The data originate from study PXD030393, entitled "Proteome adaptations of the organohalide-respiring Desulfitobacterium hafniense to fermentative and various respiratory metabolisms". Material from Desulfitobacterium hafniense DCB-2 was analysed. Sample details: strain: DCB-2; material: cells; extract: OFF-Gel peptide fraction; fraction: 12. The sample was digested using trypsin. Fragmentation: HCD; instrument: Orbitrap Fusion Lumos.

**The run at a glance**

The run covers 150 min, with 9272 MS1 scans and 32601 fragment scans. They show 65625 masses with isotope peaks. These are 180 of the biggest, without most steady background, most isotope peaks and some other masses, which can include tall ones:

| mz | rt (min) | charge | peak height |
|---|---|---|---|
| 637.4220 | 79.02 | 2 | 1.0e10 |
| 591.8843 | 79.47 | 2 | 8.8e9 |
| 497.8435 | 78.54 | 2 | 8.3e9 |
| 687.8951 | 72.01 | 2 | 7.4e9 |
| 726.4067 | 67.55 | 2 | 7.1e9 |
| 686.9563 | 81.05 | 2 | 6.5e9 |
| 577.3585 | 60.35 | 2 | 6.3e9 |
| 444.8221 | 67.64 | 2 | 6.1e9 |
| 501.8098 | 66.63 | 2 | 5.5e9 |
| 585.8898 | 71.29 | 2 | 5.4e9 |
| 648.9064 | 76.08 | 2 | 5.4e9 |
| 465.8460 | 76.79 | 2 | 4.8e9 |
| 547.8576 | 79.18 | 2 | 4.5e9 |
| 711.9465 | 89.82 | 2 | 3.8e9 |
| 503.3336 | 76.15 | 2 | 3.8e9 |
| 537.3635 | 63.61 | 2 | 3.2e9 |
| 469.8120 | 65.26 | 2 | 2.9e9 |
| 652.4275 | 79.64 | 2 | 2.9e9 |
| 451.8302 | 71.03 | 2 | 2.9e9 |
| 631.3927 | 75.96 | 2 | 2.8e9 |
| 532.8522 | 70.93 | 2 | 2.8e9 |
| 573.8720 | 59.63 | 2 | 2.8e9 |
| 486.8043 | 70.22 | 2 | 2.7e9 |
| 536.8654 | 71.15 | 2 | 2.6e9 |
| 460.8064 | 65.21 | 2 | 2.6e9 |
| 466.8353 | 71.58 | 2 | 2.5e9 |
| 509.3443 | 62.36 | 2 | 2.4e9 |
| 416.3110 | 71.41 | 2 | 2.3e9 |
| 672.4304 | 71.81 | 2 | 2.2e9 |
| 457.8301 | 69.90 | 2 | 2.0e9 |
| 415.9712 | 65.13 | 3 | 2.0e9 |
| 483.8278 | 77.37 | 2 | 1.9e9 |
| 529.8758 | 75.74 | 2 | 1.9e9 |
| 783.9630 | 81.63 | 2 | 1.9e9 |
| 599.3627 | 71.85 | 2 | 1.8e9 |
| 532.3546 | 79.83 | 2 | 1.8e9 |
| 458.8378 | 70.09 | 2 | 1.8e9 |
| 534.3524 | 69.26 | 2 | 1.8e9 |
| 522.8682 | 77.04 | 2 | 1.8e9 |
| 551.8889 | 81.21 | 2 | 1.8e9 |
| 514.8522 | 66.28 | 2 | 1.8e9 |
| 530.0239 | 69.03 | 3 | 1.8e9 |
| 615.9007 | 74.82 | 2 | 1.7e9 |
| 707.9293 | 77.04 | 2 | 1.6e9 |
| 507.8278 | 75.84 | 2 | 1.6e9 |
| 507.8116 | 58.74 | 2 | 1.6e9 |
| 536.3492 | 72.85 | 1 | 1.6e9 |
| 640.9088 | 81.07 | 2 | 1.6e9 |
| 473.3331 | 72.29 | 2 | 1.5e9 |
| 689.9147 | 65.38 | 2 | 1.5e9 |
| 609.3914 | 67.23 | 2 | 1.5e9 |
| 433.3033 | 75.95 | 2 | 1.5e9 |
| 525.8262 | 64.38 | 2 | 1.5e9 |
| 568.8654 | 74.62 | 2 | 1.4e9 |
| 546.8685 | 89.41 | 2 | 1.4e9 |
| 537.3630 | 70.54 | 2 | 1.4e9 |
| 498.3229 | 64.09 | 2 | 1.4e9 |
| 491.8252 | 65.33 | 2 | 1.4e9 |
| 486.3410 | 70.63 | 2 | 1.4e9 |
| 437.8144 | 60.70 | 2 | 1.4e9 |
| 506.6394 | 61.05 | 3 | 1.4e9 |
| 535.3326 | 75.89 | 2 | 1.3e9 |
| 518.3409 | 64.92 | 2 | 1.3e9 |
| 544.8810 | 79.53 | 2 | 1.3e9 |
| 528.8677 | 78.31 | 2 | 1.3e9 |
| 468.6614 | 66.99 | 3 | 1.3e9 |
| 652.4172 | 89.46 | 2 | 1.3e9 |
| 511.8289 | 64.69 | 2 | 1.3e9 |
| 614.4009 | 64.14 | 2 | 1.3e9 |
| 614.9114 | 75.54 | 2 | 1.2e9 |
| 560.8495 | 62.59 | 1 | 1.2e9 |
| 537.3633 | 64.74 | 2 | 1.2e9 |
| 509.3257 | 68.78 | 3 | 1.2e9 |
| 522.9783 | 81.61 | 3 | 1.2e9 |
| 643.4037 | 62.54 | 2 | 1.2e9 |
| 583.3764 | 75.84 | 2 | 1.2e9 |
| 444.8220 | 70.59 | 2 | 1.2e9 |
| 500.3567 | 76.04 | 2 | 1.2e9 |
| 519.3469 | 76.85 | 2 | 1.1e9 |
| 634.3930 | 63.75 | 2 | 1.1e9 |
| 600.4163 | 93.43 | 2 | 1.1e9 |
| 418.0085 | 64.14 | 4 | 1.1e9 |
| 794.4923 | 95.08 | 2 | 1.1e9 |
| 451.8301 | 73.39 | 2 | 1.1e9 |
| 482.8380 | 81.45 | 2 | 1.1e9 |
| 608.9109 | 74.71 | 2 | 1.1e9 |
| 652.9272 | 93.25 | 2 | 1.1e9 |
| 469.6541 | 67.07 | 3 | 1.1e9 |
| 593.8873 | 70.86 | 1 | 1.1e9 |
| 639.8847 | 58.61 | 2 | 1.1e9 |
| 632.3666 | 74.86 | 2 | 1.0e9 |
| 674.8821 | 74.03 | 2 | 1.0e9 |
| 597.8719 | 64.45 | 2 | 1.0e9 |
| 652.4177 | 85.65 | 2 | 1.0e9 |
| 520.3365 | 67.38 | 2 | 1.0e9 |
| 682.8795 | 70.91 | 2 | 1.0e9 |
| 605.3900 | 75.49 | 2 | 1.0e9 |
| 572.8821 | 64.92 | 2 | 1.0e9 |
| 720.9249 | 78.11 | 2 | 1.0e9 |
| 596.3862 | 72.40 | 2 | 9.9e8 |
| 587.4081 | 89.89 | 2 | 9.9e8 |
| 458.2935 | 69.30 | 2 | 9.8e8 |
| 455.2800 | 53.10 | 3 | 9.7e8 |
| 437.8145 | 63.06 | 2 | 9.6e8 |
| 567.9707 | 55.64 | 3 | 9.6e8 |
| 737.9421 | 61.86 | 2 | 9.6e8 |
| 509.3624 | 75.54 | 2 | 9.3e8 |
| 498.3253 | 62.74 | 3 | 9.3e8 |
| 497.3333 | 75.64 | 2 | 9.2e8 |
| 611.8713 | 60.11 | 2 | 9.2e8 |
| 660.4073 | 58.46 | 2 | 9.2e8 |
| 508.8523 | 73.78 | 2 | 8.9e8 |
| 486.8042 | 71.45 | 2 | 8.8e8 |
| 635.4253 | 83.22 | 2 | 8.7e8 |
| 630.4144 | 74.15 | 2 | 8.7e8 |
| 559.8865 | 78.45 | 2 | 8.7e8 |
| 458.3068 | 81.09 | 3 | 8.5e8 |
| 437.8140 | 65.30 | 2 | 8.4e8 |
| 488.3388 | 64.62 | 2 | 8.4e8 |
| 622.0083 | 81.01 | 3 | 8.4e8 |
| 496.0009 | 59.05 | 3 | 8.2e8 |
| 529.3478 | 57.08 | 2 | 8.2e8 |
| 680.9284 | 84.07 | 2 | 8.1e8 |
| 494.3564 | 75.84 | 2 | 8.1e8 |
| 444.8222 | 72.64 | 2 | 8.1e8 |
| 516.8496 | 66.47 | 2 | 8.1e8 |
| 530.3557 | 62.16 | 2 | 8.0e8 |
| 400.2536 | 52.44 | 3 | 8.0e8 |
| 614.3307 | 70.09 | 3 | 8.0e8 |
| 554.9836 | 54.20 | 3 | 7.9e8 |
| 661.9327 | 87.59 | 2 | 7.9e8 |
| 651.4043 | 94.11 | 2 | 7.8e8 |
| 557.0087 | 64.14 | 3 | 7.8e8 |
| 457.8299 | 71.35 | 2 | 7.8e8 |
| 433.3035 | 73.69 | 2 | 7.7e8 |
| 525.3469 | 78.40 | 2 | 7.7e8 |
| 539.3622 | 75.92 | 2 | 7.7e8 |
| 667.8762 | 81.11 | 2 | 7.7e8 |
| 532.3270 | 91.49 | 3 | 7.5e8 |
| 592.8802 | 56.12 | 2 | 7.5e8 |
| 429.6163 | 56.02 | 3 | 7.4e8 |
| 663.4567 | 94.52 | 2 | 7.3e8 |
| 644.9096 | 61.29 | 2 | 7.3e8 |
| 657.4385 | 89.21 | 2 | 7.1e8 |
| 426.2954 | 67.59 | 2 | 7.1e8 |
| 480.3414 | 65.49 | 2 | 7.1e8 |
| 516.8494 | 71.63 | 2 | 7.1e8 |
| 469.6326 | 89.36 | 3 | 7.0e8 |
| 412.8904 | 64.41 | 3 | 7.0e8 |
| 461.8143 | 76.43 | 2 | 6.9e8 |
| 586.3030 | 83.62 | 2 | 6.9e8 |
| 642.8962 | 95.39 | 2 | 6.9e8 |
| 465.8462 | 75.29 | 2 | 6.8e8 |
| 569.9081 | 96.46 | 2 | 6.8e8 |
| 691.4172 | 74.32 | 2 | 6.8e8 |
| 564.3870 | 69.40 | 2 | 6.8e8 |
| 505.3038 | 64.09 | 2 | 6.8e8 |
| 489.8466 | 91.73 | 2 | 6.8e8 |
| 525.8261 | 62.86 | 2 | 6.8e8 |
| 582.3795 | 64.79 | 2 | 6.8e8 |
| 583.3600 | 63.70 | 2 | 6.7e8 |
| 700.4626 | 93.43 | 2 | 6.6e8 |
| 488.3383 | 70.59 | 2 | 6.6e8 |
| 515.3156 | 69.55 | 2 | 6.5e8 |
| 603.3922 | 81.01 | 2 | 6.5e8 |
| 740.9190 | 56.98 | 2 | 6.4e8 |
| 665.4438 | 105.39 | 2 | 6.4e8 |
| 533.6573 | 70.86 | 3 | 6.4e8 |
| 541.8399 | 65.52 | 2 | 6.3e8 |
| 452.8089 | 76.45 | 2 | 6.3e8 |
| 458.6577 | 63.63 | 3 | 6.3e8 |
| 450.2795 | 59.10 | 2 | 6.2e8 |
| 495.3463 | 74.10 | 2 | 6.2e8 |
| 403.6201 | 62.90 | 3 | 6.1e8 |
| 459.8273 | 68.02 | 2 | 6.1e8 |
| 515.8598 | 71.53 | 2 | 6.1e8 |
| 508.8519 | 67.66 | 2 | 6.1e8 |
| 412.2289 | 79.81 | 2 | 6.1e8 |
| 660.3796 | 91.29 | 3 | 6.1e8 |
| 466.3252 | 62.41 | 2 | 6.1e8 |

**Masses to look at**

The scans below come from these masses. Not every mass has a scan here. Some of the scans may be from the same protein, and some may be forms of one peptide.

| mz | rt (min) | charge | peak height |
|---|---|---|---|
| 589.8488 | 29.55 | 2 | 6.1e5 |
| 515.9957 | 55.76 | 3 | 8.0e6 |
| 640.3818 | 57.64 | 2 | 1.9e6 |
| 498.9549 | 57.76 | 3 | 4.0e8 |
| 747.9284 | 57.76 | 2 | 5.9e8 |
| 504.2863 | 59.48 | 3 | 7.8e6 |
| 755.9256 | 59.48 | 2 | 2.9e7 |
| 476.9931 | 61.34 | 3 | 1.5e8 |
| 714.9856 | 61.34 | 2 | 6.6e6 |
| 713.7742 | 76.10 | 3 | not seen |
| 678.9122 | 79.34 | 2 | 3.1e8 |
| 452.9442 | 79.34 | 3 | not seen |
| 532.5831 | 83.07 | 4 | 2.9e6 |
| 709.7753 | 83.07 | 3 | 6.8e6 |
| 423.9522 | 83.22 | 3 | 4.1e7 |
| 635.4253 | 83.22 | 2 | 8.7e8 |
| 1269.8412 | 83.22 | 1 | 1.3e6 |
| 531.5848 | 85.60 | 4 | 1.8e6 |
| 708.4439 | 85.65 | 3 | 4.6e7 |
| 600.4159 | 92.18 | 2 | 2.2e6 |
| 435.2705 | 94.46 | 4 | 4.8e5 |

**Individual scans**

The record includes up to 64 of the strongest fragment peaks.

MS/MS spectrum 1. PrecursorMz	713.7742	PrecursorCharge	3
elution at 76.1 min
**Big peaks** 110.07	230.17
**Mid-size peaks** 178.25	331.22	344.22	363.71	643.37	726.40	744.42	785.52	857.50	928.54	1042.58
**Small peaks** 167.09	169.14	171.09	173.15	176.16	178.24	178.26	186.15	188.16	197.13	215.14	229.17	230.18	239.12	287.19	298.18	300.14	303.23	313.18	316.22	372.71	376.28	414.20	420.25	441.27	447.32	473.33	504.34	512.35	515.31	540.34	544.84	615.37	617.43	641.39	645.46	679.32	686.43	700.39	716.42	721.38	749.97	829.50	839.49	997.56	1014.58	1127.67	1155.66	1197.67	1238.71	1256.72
Candidate sequences:
#1 (tmt)-NPVTPW(ox)GK(tmt)PALGAK(tmt) [tentative, 45%]
#2 (tmt)-NPVTP(ox)WGK(tmt)PALGAK(tmt) [doubtful, 25%]
#3 something unlisted [doubtful, 30%]
From: Large ribosomal subunit protein uL2 (rplB, B8G1W9), if the peptide is right
Peak annotations (top candidate): {"intact tag": 230.17, "a1+": 316.22, "b1+": 344.22, "y1+": 376.28, "b2+": 441.27, "y2+": 447.32, "y3+": 504.34, "a3+": 512.35, "b3+": 540.34, "y4+": 617.43, "b4+": 641.39, "y10++": 749.97, "y6+": 785.52}

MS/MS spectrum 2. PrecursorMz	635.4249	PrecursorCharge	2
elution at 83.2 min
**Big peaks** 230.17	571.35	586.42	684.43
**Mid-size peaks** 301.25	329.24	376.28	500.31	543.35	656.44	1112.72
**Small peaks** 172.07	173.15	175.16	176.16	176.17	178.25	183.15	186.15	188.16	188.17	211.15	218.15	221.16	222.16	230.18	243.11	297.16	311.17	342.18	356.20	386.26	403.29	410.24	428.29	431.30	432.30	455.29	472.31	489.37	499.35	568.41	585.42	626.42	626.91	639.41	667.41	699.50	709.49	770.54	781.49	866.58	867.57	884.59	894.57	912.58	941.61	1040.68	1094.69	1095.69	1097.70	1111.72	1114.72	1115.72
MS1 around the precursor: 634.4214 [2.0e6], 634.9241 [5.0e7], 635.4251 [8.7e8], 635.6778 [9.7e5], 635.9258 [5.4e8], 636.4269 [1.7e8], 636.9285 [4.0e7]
Candidate sequences:
#1 (tmt)-VGNALPIK(tmt) [confident, 99%]
From: Large ribosomal subunit protein uL2 (rplB, B8G1W9)
Peak annotations: {"GN internal": 172.07, "LP-CO internal": 183.15, "LP internal": 211.15, "intact tag": 230.17, "GNA internal": 243.11, "a1+": 301.25, "b1+": 329.24, "GNAL internal": 356.20, "y1+": 376.28, "b2+": 386.26, "a3+": 472.31, "y2+": 489.37, "b3+": 500.31, "a4+": 543.35, "y3-H2O+": 568.41, "b4+": 571.35, "y3+": 586.42, "p-H2O++": 626.42, "p-NH3++": 626.91, "a5+": 656.44, "b5-NH3+": 667.41, "b5+": 684.43, "y4+": 699.50, "y5+": 770.54, "b6+": 781.49, "a7+": 866.58, "y6-NH3+": 867.57, "y6+": 884.59, "b7+": 894.57, "y7+": 941.61}

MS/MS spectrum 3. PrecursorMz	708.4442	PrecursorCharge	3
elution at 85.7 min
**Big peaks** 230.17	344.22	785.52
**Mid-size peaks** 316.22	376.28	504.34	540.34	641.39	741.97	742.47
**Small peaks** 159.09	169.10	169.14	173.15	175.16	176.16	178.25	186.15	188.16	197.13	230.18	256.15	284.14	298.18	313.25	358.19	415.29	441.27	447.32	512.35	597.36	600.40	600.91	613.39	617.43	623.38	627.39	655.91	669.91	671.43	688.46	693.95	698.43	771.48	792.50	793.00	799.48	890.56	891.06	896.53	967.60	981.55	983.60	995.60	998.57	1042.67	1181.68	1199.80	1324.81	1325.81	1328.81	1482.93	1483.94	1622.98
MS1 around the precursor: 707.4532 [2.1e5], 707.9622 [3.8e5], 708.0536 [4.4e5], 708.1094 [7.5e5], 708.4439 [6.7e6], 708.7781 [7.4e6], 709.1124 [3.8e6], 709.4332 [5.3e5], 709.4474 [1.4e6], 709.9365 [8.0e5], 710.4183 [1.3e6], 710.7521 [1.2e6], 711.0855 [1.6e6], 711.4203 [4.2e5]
Candidate sequences:
#1 (tmt)-NPVTPWGK(tmt)PALGAK(tmt) [confident, 99%]
From: Large ribosomal subunit protein uL2 (rplB, B8G1W9)
Peak annotations: {"immonium W": 159.09, "PA internal": 169.10, "PV-CO internal": 169.14, "PV internal": 197.13, "intact tag": 230.17, "PW-CO internal": 256.15, "PW internal": 284.14, "PVT internal": 298.18, "a1+": 316.22, "b1+": 344.22, "y1+": 376.28, "GK(tmt) internal": 415.29, "b2+": 441.27, "y2+": 447.32, "y3+": 504.34, "a3+": 512.35, "b3+": 540.34, "y8++": 600.40, "y8++ isotope": 600.91, "a4+": 613.39, "y4+": 617.43, "b4-H2O+": 623.38, "b4+": 641.39, "b8++": 669.91, "y5-NH3+": 671.43, "y5+": 688.46, "PWGK(tmt) internal": 698.43, "y10++": 741.97, "y10++ isotope": 742.47, "y6+": 785.52, "y11++": 792.50, "y11++ isotope": 793.00, "y13++": 890.56, "y13++ isotope": 891.06, "b7+": 981.55, "y8+": 1199.80, "y10+": 1482.93, "y10+ isotope": 1483.94}

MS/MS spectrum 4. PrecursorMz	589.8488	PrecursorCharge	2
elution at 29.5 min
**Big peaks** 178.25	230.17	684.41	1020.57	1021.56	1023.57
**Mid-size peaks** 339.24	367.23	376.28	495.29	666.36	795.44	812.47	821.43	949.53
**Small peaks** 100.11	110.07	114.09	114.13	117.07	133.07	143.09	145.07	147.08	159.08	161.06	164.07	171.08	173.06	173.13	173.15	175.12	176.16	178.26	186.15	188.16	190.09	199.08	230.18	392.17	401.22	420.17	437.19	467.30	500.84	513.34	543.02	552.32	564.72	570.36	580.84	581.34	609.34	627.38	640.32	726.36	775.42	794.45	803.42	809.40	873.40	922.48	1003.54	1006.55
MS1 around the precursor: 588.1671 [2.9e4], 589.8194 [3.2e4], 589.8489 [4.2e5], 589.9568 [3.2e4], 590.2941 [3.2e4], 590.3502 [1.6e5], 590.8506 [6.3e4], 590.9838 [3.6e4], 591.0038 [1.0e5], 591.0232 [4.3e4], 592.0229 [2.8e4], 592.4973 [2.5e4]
Candidate sequences:
#1 (tmt)-HQGGGHK(tmt) [confident, 99%]
From: Large ribosomal subunit protein uL2 (rplB, B8G1W9)
Peak annotations: {"immonium H": 110.07, "intact tag": 230.17, "a1+": 339.24, "b1+": 367.23, "y1+": 376.28, "a2+": 467.30, "b2+": 495.29, "y2+": 513.34, "b3+": 552.32, "y3+": 570.36, "p-H2O++": 580.84, "p-NH3++": 581.34, "b4+": 609.34, "y4+": 627.38, "b5+": 666.36, "y5+": 684.41, "a6+": 775.42, "y6-NH3+": 795.44, "b6+": 803.42, "y6+": 812.47}

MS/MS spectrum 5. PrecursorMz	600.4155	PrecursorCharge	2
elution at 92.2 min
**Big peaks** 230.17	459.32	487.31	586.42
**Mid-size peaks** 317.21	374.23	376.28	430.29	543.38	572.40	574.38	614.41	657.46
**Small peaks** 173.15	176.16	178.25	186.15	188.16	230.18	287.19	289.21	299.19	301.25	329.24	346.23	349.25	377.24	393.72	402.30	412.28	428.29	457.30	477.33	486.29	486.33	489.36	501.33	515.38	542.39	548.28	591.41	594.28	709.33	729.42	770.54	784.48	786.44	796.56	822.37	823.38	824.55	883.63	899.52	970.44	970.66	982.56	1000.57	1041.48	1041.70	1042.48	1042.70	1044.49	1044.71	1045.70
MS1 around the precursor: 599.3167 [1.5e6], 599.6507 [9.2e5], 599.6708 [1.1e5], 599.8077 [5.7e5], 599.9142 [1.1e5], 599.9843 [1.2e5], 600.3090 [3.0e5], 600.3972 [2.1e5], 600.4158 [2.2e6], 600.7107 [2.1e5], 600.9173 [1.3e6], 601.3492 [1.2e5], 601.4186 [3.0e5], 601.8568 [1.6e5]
Candidate sequences:
#1 (tmt)-SLLAPLK(tmt) [confident, 99%]
From: Large ribosomal subunit protein uL2 (rplB, B8G1W9)
Peak annotations: {"intact tag": 230.17, "a1+": 289.21, "b1+": 317.21, "y1+": 376.28, "a2+": 402.30, "b2-H2O+": 412.28, "b2+": 430.29, "y2+": 489.36, "a3+": 515.38, "b3+": 543.38, "y3+": 586.42, "p-H2O++": 591.41, "b4+": 614.41, "y4+": 657.46, "y5+": 770.54, "a6+": 796.56, "b6+": 824.55, "y6+": 883.63}

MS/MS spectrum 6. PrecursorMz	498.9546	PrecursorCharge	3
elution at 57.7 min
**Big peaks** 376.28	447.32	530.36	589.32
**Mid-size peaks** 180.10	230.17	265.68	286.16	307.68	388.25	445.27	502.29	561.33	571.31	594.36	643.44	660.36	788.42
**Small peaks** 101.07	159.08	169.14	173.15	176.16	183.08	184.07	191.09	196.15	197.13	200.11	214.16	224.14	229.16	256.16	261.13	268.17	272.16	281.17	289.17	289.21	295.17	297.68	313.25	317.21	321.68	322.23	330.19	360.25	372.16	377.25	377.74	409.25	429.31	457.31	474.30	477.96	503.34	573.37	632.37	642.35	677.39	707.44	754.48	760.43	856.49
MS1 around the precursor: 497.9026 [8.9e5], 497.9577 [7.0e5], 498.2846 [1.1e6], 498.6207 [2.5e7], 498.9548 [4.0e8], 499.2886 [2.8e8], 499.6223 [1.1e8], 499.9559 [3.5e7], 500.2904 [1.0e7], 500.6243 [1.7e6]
Candidate sequences:
#1 (tmt)-SAGGSAQLM(ox)AK(tmt) [confident, 99%]
From: Large ribosomal subunit protein uL2 (rplB, B8G1W9)
Peak annotations: {"immonium Q": 101.07, "SA internal": 159.08, "AQ internal": 200.11, "intact tag": 230.17, "LM(ox) internal": 261.13, "y3-CH4SO++": 265.68, "y3-NH3++": 289.17, "a1+": 289.21, "y3++": 297.68, "b1+": 317.21, "a2+": 360.25, "y1+": 376.28, "b2+": 388.25, "y2-H2O+": 429.31, "b3+": 445.27, "y2+": 447.32, "a4+": 474.30, "b4+": 502.29, "y3-CH4SO+": 530.36, "a5+": 561.33, "b5-H2O+": 571.31, "b5+": 589.32, "y3+": 594.36, "a6+": 632.37, "b6-H2O+": 642.35, "y4-CH4SO+": 643.44, "b6+": 660.36, "y4+": 707.44, "a7+": 760.43, "b7+": 788.42}

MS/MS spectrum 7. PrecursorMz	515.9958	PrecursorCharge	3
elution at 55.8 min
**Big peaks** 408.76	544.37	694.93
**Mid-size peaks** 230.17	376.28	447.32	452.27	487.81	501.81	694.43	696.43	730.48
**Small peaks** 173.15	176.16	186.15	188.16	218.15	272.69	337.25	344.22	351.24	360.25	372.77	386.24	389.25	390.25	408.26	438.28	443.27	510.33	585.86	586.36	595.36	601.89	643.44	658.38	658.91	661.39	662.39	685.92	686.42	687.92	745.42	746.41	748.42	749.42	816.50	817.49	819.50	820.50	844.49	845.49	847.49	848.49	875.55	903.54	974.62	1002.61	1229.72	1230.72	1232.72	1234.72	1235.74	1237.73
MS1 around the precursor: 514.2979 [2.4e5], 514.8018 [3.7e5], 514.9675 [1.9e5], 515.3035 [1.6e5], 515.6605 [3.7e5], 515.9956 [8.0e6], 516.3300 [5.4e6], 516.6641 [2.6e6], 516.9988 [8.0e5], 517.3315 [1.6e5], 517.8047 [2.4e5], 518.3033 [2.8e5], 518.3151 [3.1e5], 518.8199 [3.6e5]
Candidate sequences:
#1 (tmt)-NK(tmt)DSVPAK(tmt) [confident, 99%]
From: Large ribosomal subunit protein uL2 (rplB, B8G1W9)
Peak annotations: {"intact tag": 230.17, "y3++": 272.69, "b1+": 344.22, "b2++": 351.24, "y1+": 376.28, "b3++": 408.76, "b4-H2O++": 443.27, "y2+": 447.32, "b4++": 452.27, "b5++": 501.81, "p-NH3+++": 510.33, "y3+": 544.37, "b7++": 585.86, "b7++ isotope": 586.36, "y7++": 601.89, "y4+": 643.44, "y5+": 730.48, "b3+": 816.50, "a4+": 875.55, "b4+": 903.54, "a5+": 974.62, "b5+": 1002.61}

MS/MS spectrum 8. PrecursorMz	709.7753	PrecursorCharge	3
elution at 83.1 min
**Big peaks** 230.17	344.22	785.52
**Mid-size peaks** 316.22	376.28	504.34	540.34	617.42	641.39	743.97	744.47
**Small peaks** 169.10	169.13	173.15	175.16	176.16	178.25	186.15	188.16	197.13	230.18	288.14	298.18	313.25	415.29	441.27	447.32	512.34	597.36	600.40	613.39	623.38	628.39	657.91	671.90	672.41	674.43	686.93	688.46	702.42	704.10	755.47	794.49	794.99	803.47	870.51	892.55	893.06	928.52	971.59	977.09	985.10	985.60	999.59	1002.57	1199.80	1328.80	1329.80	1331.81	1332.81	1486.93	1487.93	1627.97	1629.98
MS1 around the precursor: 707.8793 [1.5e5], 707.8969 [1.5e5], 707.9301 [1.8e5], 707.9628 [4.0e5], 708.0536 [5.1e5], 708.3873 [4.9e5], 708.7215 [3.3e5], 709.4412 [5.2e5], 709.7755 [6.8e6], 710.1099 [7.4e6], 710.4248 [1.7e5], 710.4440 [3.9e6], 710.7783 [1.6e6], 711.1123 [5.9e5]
Relative to scan 3, the neutral mass is about 3.99 Da heavier. Recurring here: scan 3's y1+, y2+, y3+, y4+, y5+, y6+, y8+ and y8++. Shifted by that mass, divided by the ion's charge: that scan's b8++ to 671.90, y10+ to 1486.93, y10++ to 743.97, y11++ to 794.49, y13++ to 892.55.
Candidate sequences:
#1 (tmt)-NPVTPW(kyn)GK(tmt)PALGAK(tmt) [fairly confident, 90%]
From: Large ribosomal subunit protein uL2 (rplB, B8G1W9)
Peak annotations: {"PA internal": 169.10, "PV-CO internal": 169.13, "PV internal": 197.13, "intact tag": 230.17, "PW(kyn) internal": 288.14, "PVT internal": 298.18, "a1+": 316.22, "b1+": 344.22, "y1+": 376.28, "GK(tmt) internal": 415.29, "b2+": 441.27, "y2+": 447.32, "y3+": 504.34, "a3+": 512.34, "b3+": 540.34, "y8++": 600.40, "a4+": 613.39, "y4+": 617.42, "b4-H2O+": 623.38, "b4+": 641.39, "b8++": 671.90, "b8++ isotope": 672.41, "y9-NH3++": 686.93, "y5+": 688.46, "PW(kyn)GK(tmt) internal": 702.42, "p-NH3+++": 704.10, "y10++": 743.97, "y10++ isotope": 744.47, "y6+": 785.52, "y11++": 794.49, "y11++ isotope": 794.99, "PW(kyn)GK(tmt)PA internal": 870.51, "y13++": 892.55, "y13++ isotope": 893.06, "b6+": 928.52, "y8+": 1199.80, "y10+": 1486.93, "y10+ isotope": 1487.93}

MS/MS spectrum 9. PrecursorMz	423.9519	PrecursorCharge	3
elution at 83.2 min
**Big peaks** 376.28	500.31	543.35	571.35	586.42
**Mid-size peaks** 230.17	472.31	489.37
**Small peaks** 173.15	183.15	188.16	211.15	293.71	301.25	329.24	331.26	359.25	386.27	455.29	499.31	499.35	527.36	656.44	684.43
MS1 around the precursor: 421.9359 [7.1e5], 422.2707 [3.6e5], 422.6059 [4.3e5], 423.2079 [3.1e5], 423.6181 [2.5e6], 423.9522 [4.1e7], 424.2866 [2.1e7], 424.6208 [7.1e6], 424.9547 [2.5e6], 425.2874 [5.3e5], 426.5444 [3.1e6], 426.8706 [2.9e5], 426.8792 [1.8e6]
Same neutral mass as scan 2, in a different charge state and at about the same time. The peaks in common include that scan's b1+, b2+, b3+, b4+, b5+, y1+, y2+ and y3+.
Candidate sequences:
#1 (tmt)-VGNALPIK(tmt) [confident, 99%]
From: Large ribosomal subunit protein uL2 (rplB, B8G1W9)
Peak annotations: {"LP-CO internal": 183.15, "LP internal": 211.15, "intact tag": 230.17, "y3++": 293.71, "a1+": 301.25, "b1+": 329.24, "y1-NH3+": 359.25, "y1+": 376.28, "b2+": 386.27, "a3+": 472.31, "y2+": 489.37, "b3+": 500.31, "a4+": 543.35, "b4+": 571.35, "y3+": 586.42, "a5+": 656.44, "b5+": 684.43}

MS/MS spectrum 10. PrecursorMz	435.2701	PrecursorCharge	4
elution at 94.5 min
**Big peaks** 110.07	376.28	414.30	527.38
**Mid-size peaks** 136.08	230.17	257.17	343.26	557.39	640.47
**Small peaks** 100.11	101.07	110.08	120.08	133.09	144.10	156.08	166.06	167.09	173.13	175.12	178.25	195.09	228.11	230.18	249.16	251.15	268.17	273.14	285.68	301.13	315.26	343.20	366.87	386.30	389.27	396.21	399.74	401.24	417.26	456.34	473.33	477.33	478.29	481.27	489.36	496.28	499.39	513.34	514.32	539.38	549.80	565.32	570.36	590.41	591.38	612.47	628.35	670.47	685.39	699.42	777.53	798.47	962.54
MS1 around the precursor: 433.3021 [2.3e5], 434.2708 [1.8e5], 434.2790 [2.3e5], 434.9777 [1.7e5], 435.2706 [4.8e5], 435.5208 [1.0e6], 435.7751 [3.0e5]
Candidate sequences:
#1 (tmt)-IALLHYLDGHK(tmt) [confident, 99%]
From: Large ribosomal subunit protein uL2 (rplB, B8G1W9)
Peak annotations: {"immonium H": 110.07, "immonium Y": 136.08, "GH-CO internal": 167.09, "GH internal": 195.09, "intact tag": 230.17, "LH internal": 251.15, "y2++": 257.17, "HY-CO internal": 273.14, "y3++": 285.68, "HY internal": 301.13, "a1+": 315.26, "y4++": 343.20, "b1+": 343.26, "y7+++": 366.87, "y1+": 376.28, "a2+": 386.30, "b5++": 389.27, "y5++": 399.74, "b2+": 414.30, "y6++": 481.27, "a3+": 499.39, "y2+": 513.34, "b3+": 527.38, "y7++": 549.80, "y3+": 570.36, "a4+": 612.47, "b4+": 640.47, "y4+": 685.39, "b5+": 777.53, "y5+": 798.47}

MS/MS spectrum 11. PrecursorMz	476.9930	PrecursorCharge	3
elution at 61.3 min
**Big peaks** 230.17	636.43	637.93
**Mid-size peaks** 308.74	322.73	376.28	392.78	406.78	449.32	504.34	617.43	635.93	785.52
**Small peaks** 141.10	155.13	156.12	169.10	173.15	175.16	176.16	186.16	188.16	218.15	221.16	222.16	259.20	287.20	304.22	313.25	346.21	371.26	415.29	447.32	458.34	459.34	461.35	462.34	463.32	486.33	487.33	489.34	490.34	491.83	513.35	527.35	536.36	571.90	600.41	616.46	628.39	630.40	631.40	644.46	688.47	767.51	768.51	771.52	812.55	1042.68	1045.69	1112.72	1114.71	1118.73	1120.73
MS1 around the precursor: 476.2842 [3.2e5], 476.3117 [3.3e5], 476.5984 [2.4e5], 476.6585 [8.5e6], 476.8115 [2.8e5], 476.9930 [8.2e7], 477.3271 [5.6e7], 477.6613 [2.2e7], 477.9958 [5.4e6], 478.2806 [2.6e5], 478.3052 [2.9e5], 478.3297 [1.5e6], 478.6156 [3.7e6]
Relative to scan 3, the neutral mass is about 694.35 Da lighter. The peaks in common include scan 3's y1+, y2+, y3+, y4+, y5+ and y6+. Moved by the same mass, divided by the ion's charge: scan 3's b7+ to 287.20 (b1+ here), b8++ to 322.73 (b2++ here).
Candidate sequences:
#1 (tmt)-GK(tmt)PALGAK(tmt) [confident, 99%]
From: Large ribosomal subunit protein uL2 (rplB, B8G1W9)
Peak annotations: {"intact tag": 230.17, "a1+": 259.20, "b1+": 287.20, "b2++": 322.73, "b3++": 371.26, "y1+": 376.28, "b4++": 406.78, "y2+": 447.32, "b5++": 463.32, "y3-H2O+": 486.33, "b6++": 491.83, "y3+": 504.34, "b7++": 527.35, "y7++": 571.90, "y4-NH3+": 600.41, "a2+": 616.46, "y4+": 617.43, "b2+": 644.46, "y5+": 688.47, "y6+": 785.52, "b4+": 812.55}

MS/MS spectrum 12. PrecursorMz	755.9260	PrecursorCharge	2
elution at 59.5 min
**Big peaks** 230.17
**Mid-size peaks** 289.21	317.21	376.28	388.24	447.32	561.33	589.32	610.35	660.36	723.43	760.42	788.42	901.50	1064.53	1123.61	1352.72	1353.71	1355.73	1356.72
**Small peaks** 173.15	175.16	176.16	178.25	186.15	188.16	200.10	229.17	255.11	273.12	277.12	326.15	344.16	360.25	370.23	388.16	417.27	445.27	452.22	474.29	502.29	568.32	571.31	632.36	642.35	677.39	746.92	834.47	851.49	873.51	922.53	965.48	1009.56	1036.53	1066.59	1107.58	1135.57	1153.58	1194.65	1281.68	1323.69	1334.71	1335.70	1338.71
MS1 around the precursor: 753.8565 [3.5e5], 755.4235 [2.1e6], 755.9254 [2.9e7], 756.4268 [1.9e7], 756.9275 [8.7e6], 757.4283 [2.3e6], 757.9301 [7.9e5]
Against scan 6, this peptide measures about 16.00 Da heavier. Recurring here: that scan's b2+, b3+, b4+, b5+, b6+, b7+, y1+ and y2+. Moved by the same mass: scan 6's y3+ to 610.35, y4+ to 723.43.
Candidate sequences:
#1 (tmt)-SAGGSAQLM(diox)AK(tmt) [fairly confident, 90%]
From: Large ribosomal subunit protein uL2 (rplB, B8G1W9)
Peak annotations: {"AQ internal": 200.10, "intact tag": 230.17, "AGGS internal": 273.12, "LM(diox) internal": 277.12, "a1+": 289.21, "b1+": 317.21, "GSAQ internal": 344.16, "a2+": 360.25, "b2-H2O+": 370.23, "y1+": 376.28, "b2+": 388.24, "a3+": 417.27, "b3+": 445.27, "y2+": 447.32, "a4+": 474.29, "b4+": 502.29, "a5+": 561.33, "b5-H2O+": 571.31, "b5+": 589.32, "y3+": 610.35, "a6+": 632.36, "b6-H2O+": 642.35, "b6+": 660.36, "y4+": 723.43, "p-H2O++": 746.92, "a7+": 760.42, "b7+": 788.42, "y5-NH3+": 834.47, "y5+": 851.49, "a8+": 873.51, "b8+": 901.50, "y6+": 922.53, "y7+": 1009.56, "a9+": 1036.53, "b9+": 1064.53, "y8+": 1066.59, "a10+": 1107.58, "y9+": 1123.61, "b10+": 1135.57, "y10+": 1194.65}

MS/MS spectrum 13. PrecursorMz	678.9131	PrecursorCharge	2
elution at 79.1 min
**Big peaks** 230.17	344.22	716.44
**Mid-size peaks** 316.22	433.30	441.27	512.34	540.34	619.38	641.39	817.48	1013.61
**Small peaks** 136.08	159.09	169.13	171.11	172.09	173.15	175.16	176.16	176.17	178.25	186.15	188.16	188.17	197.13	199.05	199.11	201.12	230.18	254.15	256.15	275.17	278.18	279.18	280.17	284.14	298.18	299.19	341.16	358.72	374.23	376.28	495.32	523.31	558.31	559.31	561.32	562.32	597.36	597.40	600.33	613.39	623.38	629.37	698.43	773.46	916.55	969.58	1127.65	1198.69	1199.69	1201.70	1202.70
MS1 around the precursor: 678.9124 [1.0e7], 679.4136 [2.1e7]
Relative to scan 3, the neutral mass is about 766.50 Da lighter. Shared peaks include that scan's b1+, b2+, b3+, b4+ and y1+. Moved by the same mass, divided by the ion's charge: that scan's y8+ to 433.30 (y2+ here), y10+ to 716.44 (y4+ here), y10++ to 358.72 (y4++ here).
Candidate sequences:
#1 (tmt)-NPVTPWGK(tmt) [confident, 99%]
From: Large ribosomal subunit protein uL2 (rplB, B8G1W9)
Peak annotations: {"immonium W": 159.09, "PV-CO internal": 169.13, "TP-CO internal": 171.11, "PV internal": 197.13, "TP internal": 199.11, "VT internal": 201.12, "intact tag": 230.17, "PW-CO internal": 256.15, "PVT-H2O internal": 280.17, "PW internal": 284.14, "PVT internal": 298.18, "a1+": 316.22, "PWG internal": 341.16, "b1+": 344.22, "y4++": 358.72, "y1+": 376.28, "y2+": 433.30, "b2+": 441.27, "a3+": 512.34, "b3-NH3+": 523.31, "b3+": 540.34, "a4+": 613.39, "y3+": 619.38, "b4-H2O+": 623.38, "b4+": 641.39, "y4-H2O+": 698.43, "y4+": 716.44, "y5+": 817.48, "y6+": 916.55, "y7+": 1013.61}

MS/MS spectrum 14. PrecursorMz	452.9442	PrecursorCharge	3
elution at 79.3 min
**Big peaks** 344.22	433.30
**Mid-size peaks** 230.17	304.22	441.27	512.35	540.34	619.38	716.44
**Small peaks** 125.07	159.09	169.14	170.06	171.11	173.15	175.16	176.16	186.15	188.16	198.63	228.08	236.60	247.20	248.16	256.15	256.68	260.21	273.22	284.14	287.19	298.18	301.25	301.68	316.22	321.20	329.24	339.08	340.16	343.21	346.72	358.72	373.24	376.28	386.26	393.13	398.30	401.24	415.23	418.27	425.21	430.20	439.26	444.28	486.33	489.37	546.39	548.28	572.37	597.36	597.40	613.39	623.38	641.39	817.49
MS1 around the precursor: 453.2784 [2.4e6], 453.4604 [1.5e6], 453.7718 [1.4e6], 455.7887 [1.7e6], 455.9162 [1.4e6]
Same neutral mass as scan 13, in a different charge state and at about the same time. Recurring here: that scan's b3+, b4+, y1+, y2+, y3+, y4+, y4++ and y5+.
Candidate sequences:
#1 (tmt)-NPVTPWGK(tmt) [confident, 99%]
From: Large ribosomal subunit protein uL2 (rplB, B8G1W9)
Peak annotations: {"immonium W": 159.09, "intact tag": 230.17, "PW-CO internal": 256.15, "PW internal": 284.14, "PVT internal": 298.18, "y3-NH3++": 301.68, "a1+": 316.22, "b1+": 344.22, "y4++": 358.72, "y1+": 376.28, "y2+": 433.30, "b2+": 441.27, "a3+": 512.35, "b3+": 540.34, "a4+": 613.39, "y3+": 619.38, "b4-H2O+": 623.38, "b4+": 641.39, "y4+": 716.44, "y5+": 817.49}

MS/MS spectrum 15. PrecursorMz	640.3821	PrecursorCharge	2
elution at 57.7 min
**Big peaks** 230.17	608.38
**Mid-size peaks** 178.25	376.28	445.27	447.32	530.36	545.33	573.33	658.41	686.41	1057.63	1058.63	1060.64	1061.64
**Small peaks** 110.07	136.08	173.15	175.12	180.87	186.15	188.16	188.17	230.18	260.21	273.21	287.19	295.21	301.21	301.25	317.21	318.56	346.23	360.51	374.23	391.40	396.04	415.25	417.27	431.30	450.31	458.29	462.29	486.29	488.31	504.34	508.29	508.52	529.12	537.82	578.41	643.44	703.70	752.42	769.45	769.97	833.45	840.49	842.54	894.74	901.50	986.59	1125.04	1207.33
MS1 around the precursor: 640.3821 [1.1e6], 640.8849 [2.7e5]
Against scan 6, this peptide measures about 215.09 Da lighter. The peaks in common include that scan's y1+ and y2+. Moved by the same mass: that scan's b4+ to 287.19 (b1+ here), b5+ to 374.23 (b2+ here), b6+ to 445.27 (b3+ here), b7+ to 573.33 (b4+ here).
Candidate sequences:
#1 (tmt)-GSAQLM(ox)AK(tmt) [confident, 99%]
From: Large ribosomal subunit protein uL2 (rplB, B8G1W9)
Peak annotations: {"intact tag": 230.17, "b1+": 287.19, "a2+": 346.23, "b2+": 374.23, "y1+": 376.28, "a3+": 417.27, "b3+": 445.27, "y2+": 447.32, "y3-CH4SO+": 530.36, "a4+": 545.33, "b4+": 573.33, "p-CH4SO++": 608.38, "y4-CH4SO+": 643.44, "a5+": 658.41, "b5+": 686.41, "b6-CH4SO+": 769.45, "b6+": 833.45, "b7-CH4SO+": 840.49, "y6-CH4SO+": 842.54}

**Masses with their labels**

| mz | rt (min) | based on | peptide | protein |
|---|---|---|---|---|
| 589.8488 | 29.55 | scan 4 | (tmt)-HQGGGHK(tmt) | rplB |
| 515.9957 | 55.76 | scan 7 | (tmt)-NK(tmt)DSVPAK(tmt) | rplB |
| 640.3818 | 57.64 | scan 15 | (tmt)-GSAQLM(ox)AK(tmt) | rplB |
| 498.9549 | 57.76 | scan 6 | (tmt)-SAGGSAQLM(ox)AK(tmt) | rplB |
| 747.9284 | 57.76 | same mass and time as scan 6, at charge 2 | (tmt)-SAGGSAQLM(ox)AK(tmt) | rplB |
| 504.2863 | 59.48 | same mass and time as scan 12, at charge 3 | (tmt)-SAGGSAQLM(diox)AK(tmt) | rplB |
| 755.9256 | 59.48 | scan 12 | (tmt)-SAGGSAQLM(diox)AK(tmt) | rplB |
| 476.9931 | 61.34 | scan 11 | (tmt)-GK(tmt)PALGAK(tmt) | rplB |
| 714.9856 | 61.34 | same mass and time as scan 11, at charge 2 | (tmt)-GK(tmt)PALGAK(tmt) | rplB |
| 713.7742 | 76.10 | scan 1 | (tmt)-NPVTPW(ox)GK(tmt)PALGAK(tmt) (only a guess) | rplB, if the peptide is right |
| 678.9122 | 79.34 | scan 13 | (tmt)-NPVTPWGK(tmt) | rplB |
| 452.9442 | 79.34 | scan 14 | (tmt)-NPVTPWGK(tmt) | rplB |
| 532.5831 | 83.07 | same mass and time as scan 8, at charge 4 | (tmt)-NPVTPW(kyn)GK(tmt)PALGAK(tmt) | rplB |
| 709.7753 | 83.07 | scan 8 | (tmt)-NPVTPW(kyn)GK(tmt)PALGAK(tmt) | rplB |
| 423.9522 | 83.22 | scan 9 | (tmt)-VGNALPIK(tmt) | rplB |
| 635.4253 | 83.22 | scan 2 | (tmt)-VGNALPIK(tmt) | rplB |
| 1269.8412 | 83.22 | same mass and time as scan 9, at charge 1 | (tmt)-VGNALPIK(tmt) | rplB |
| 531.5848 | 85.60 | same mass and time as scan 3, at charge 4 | (tmt)-NPVTPWGK(tmt)PALGAK(tmt) | rplB |
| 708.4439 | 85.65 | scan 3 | (tmt)-NPVTPWGK(tmt)PALGAK(tmt) | rplB |
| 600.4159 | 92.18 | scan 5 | (tmt)-SLLAPLK(tmt) | rplB |
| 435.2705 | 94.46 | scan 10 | (tmt)-IALLHYLDGHK(tmt) | rplB |

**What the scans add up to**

- Scans 2, 3, 4, 5, 6, 7, 8, 9, 10, 11, 12, 13, 14 and 15: 10 peptides of Large ribosomal subunit protein uL2 (rplB, B8G1W9). These scans cover residues 32-38, 53-59, 70-77, 91-101, 126-133, 157-167 and 244-257 of its 276 residues. Scan 1 may belong here too.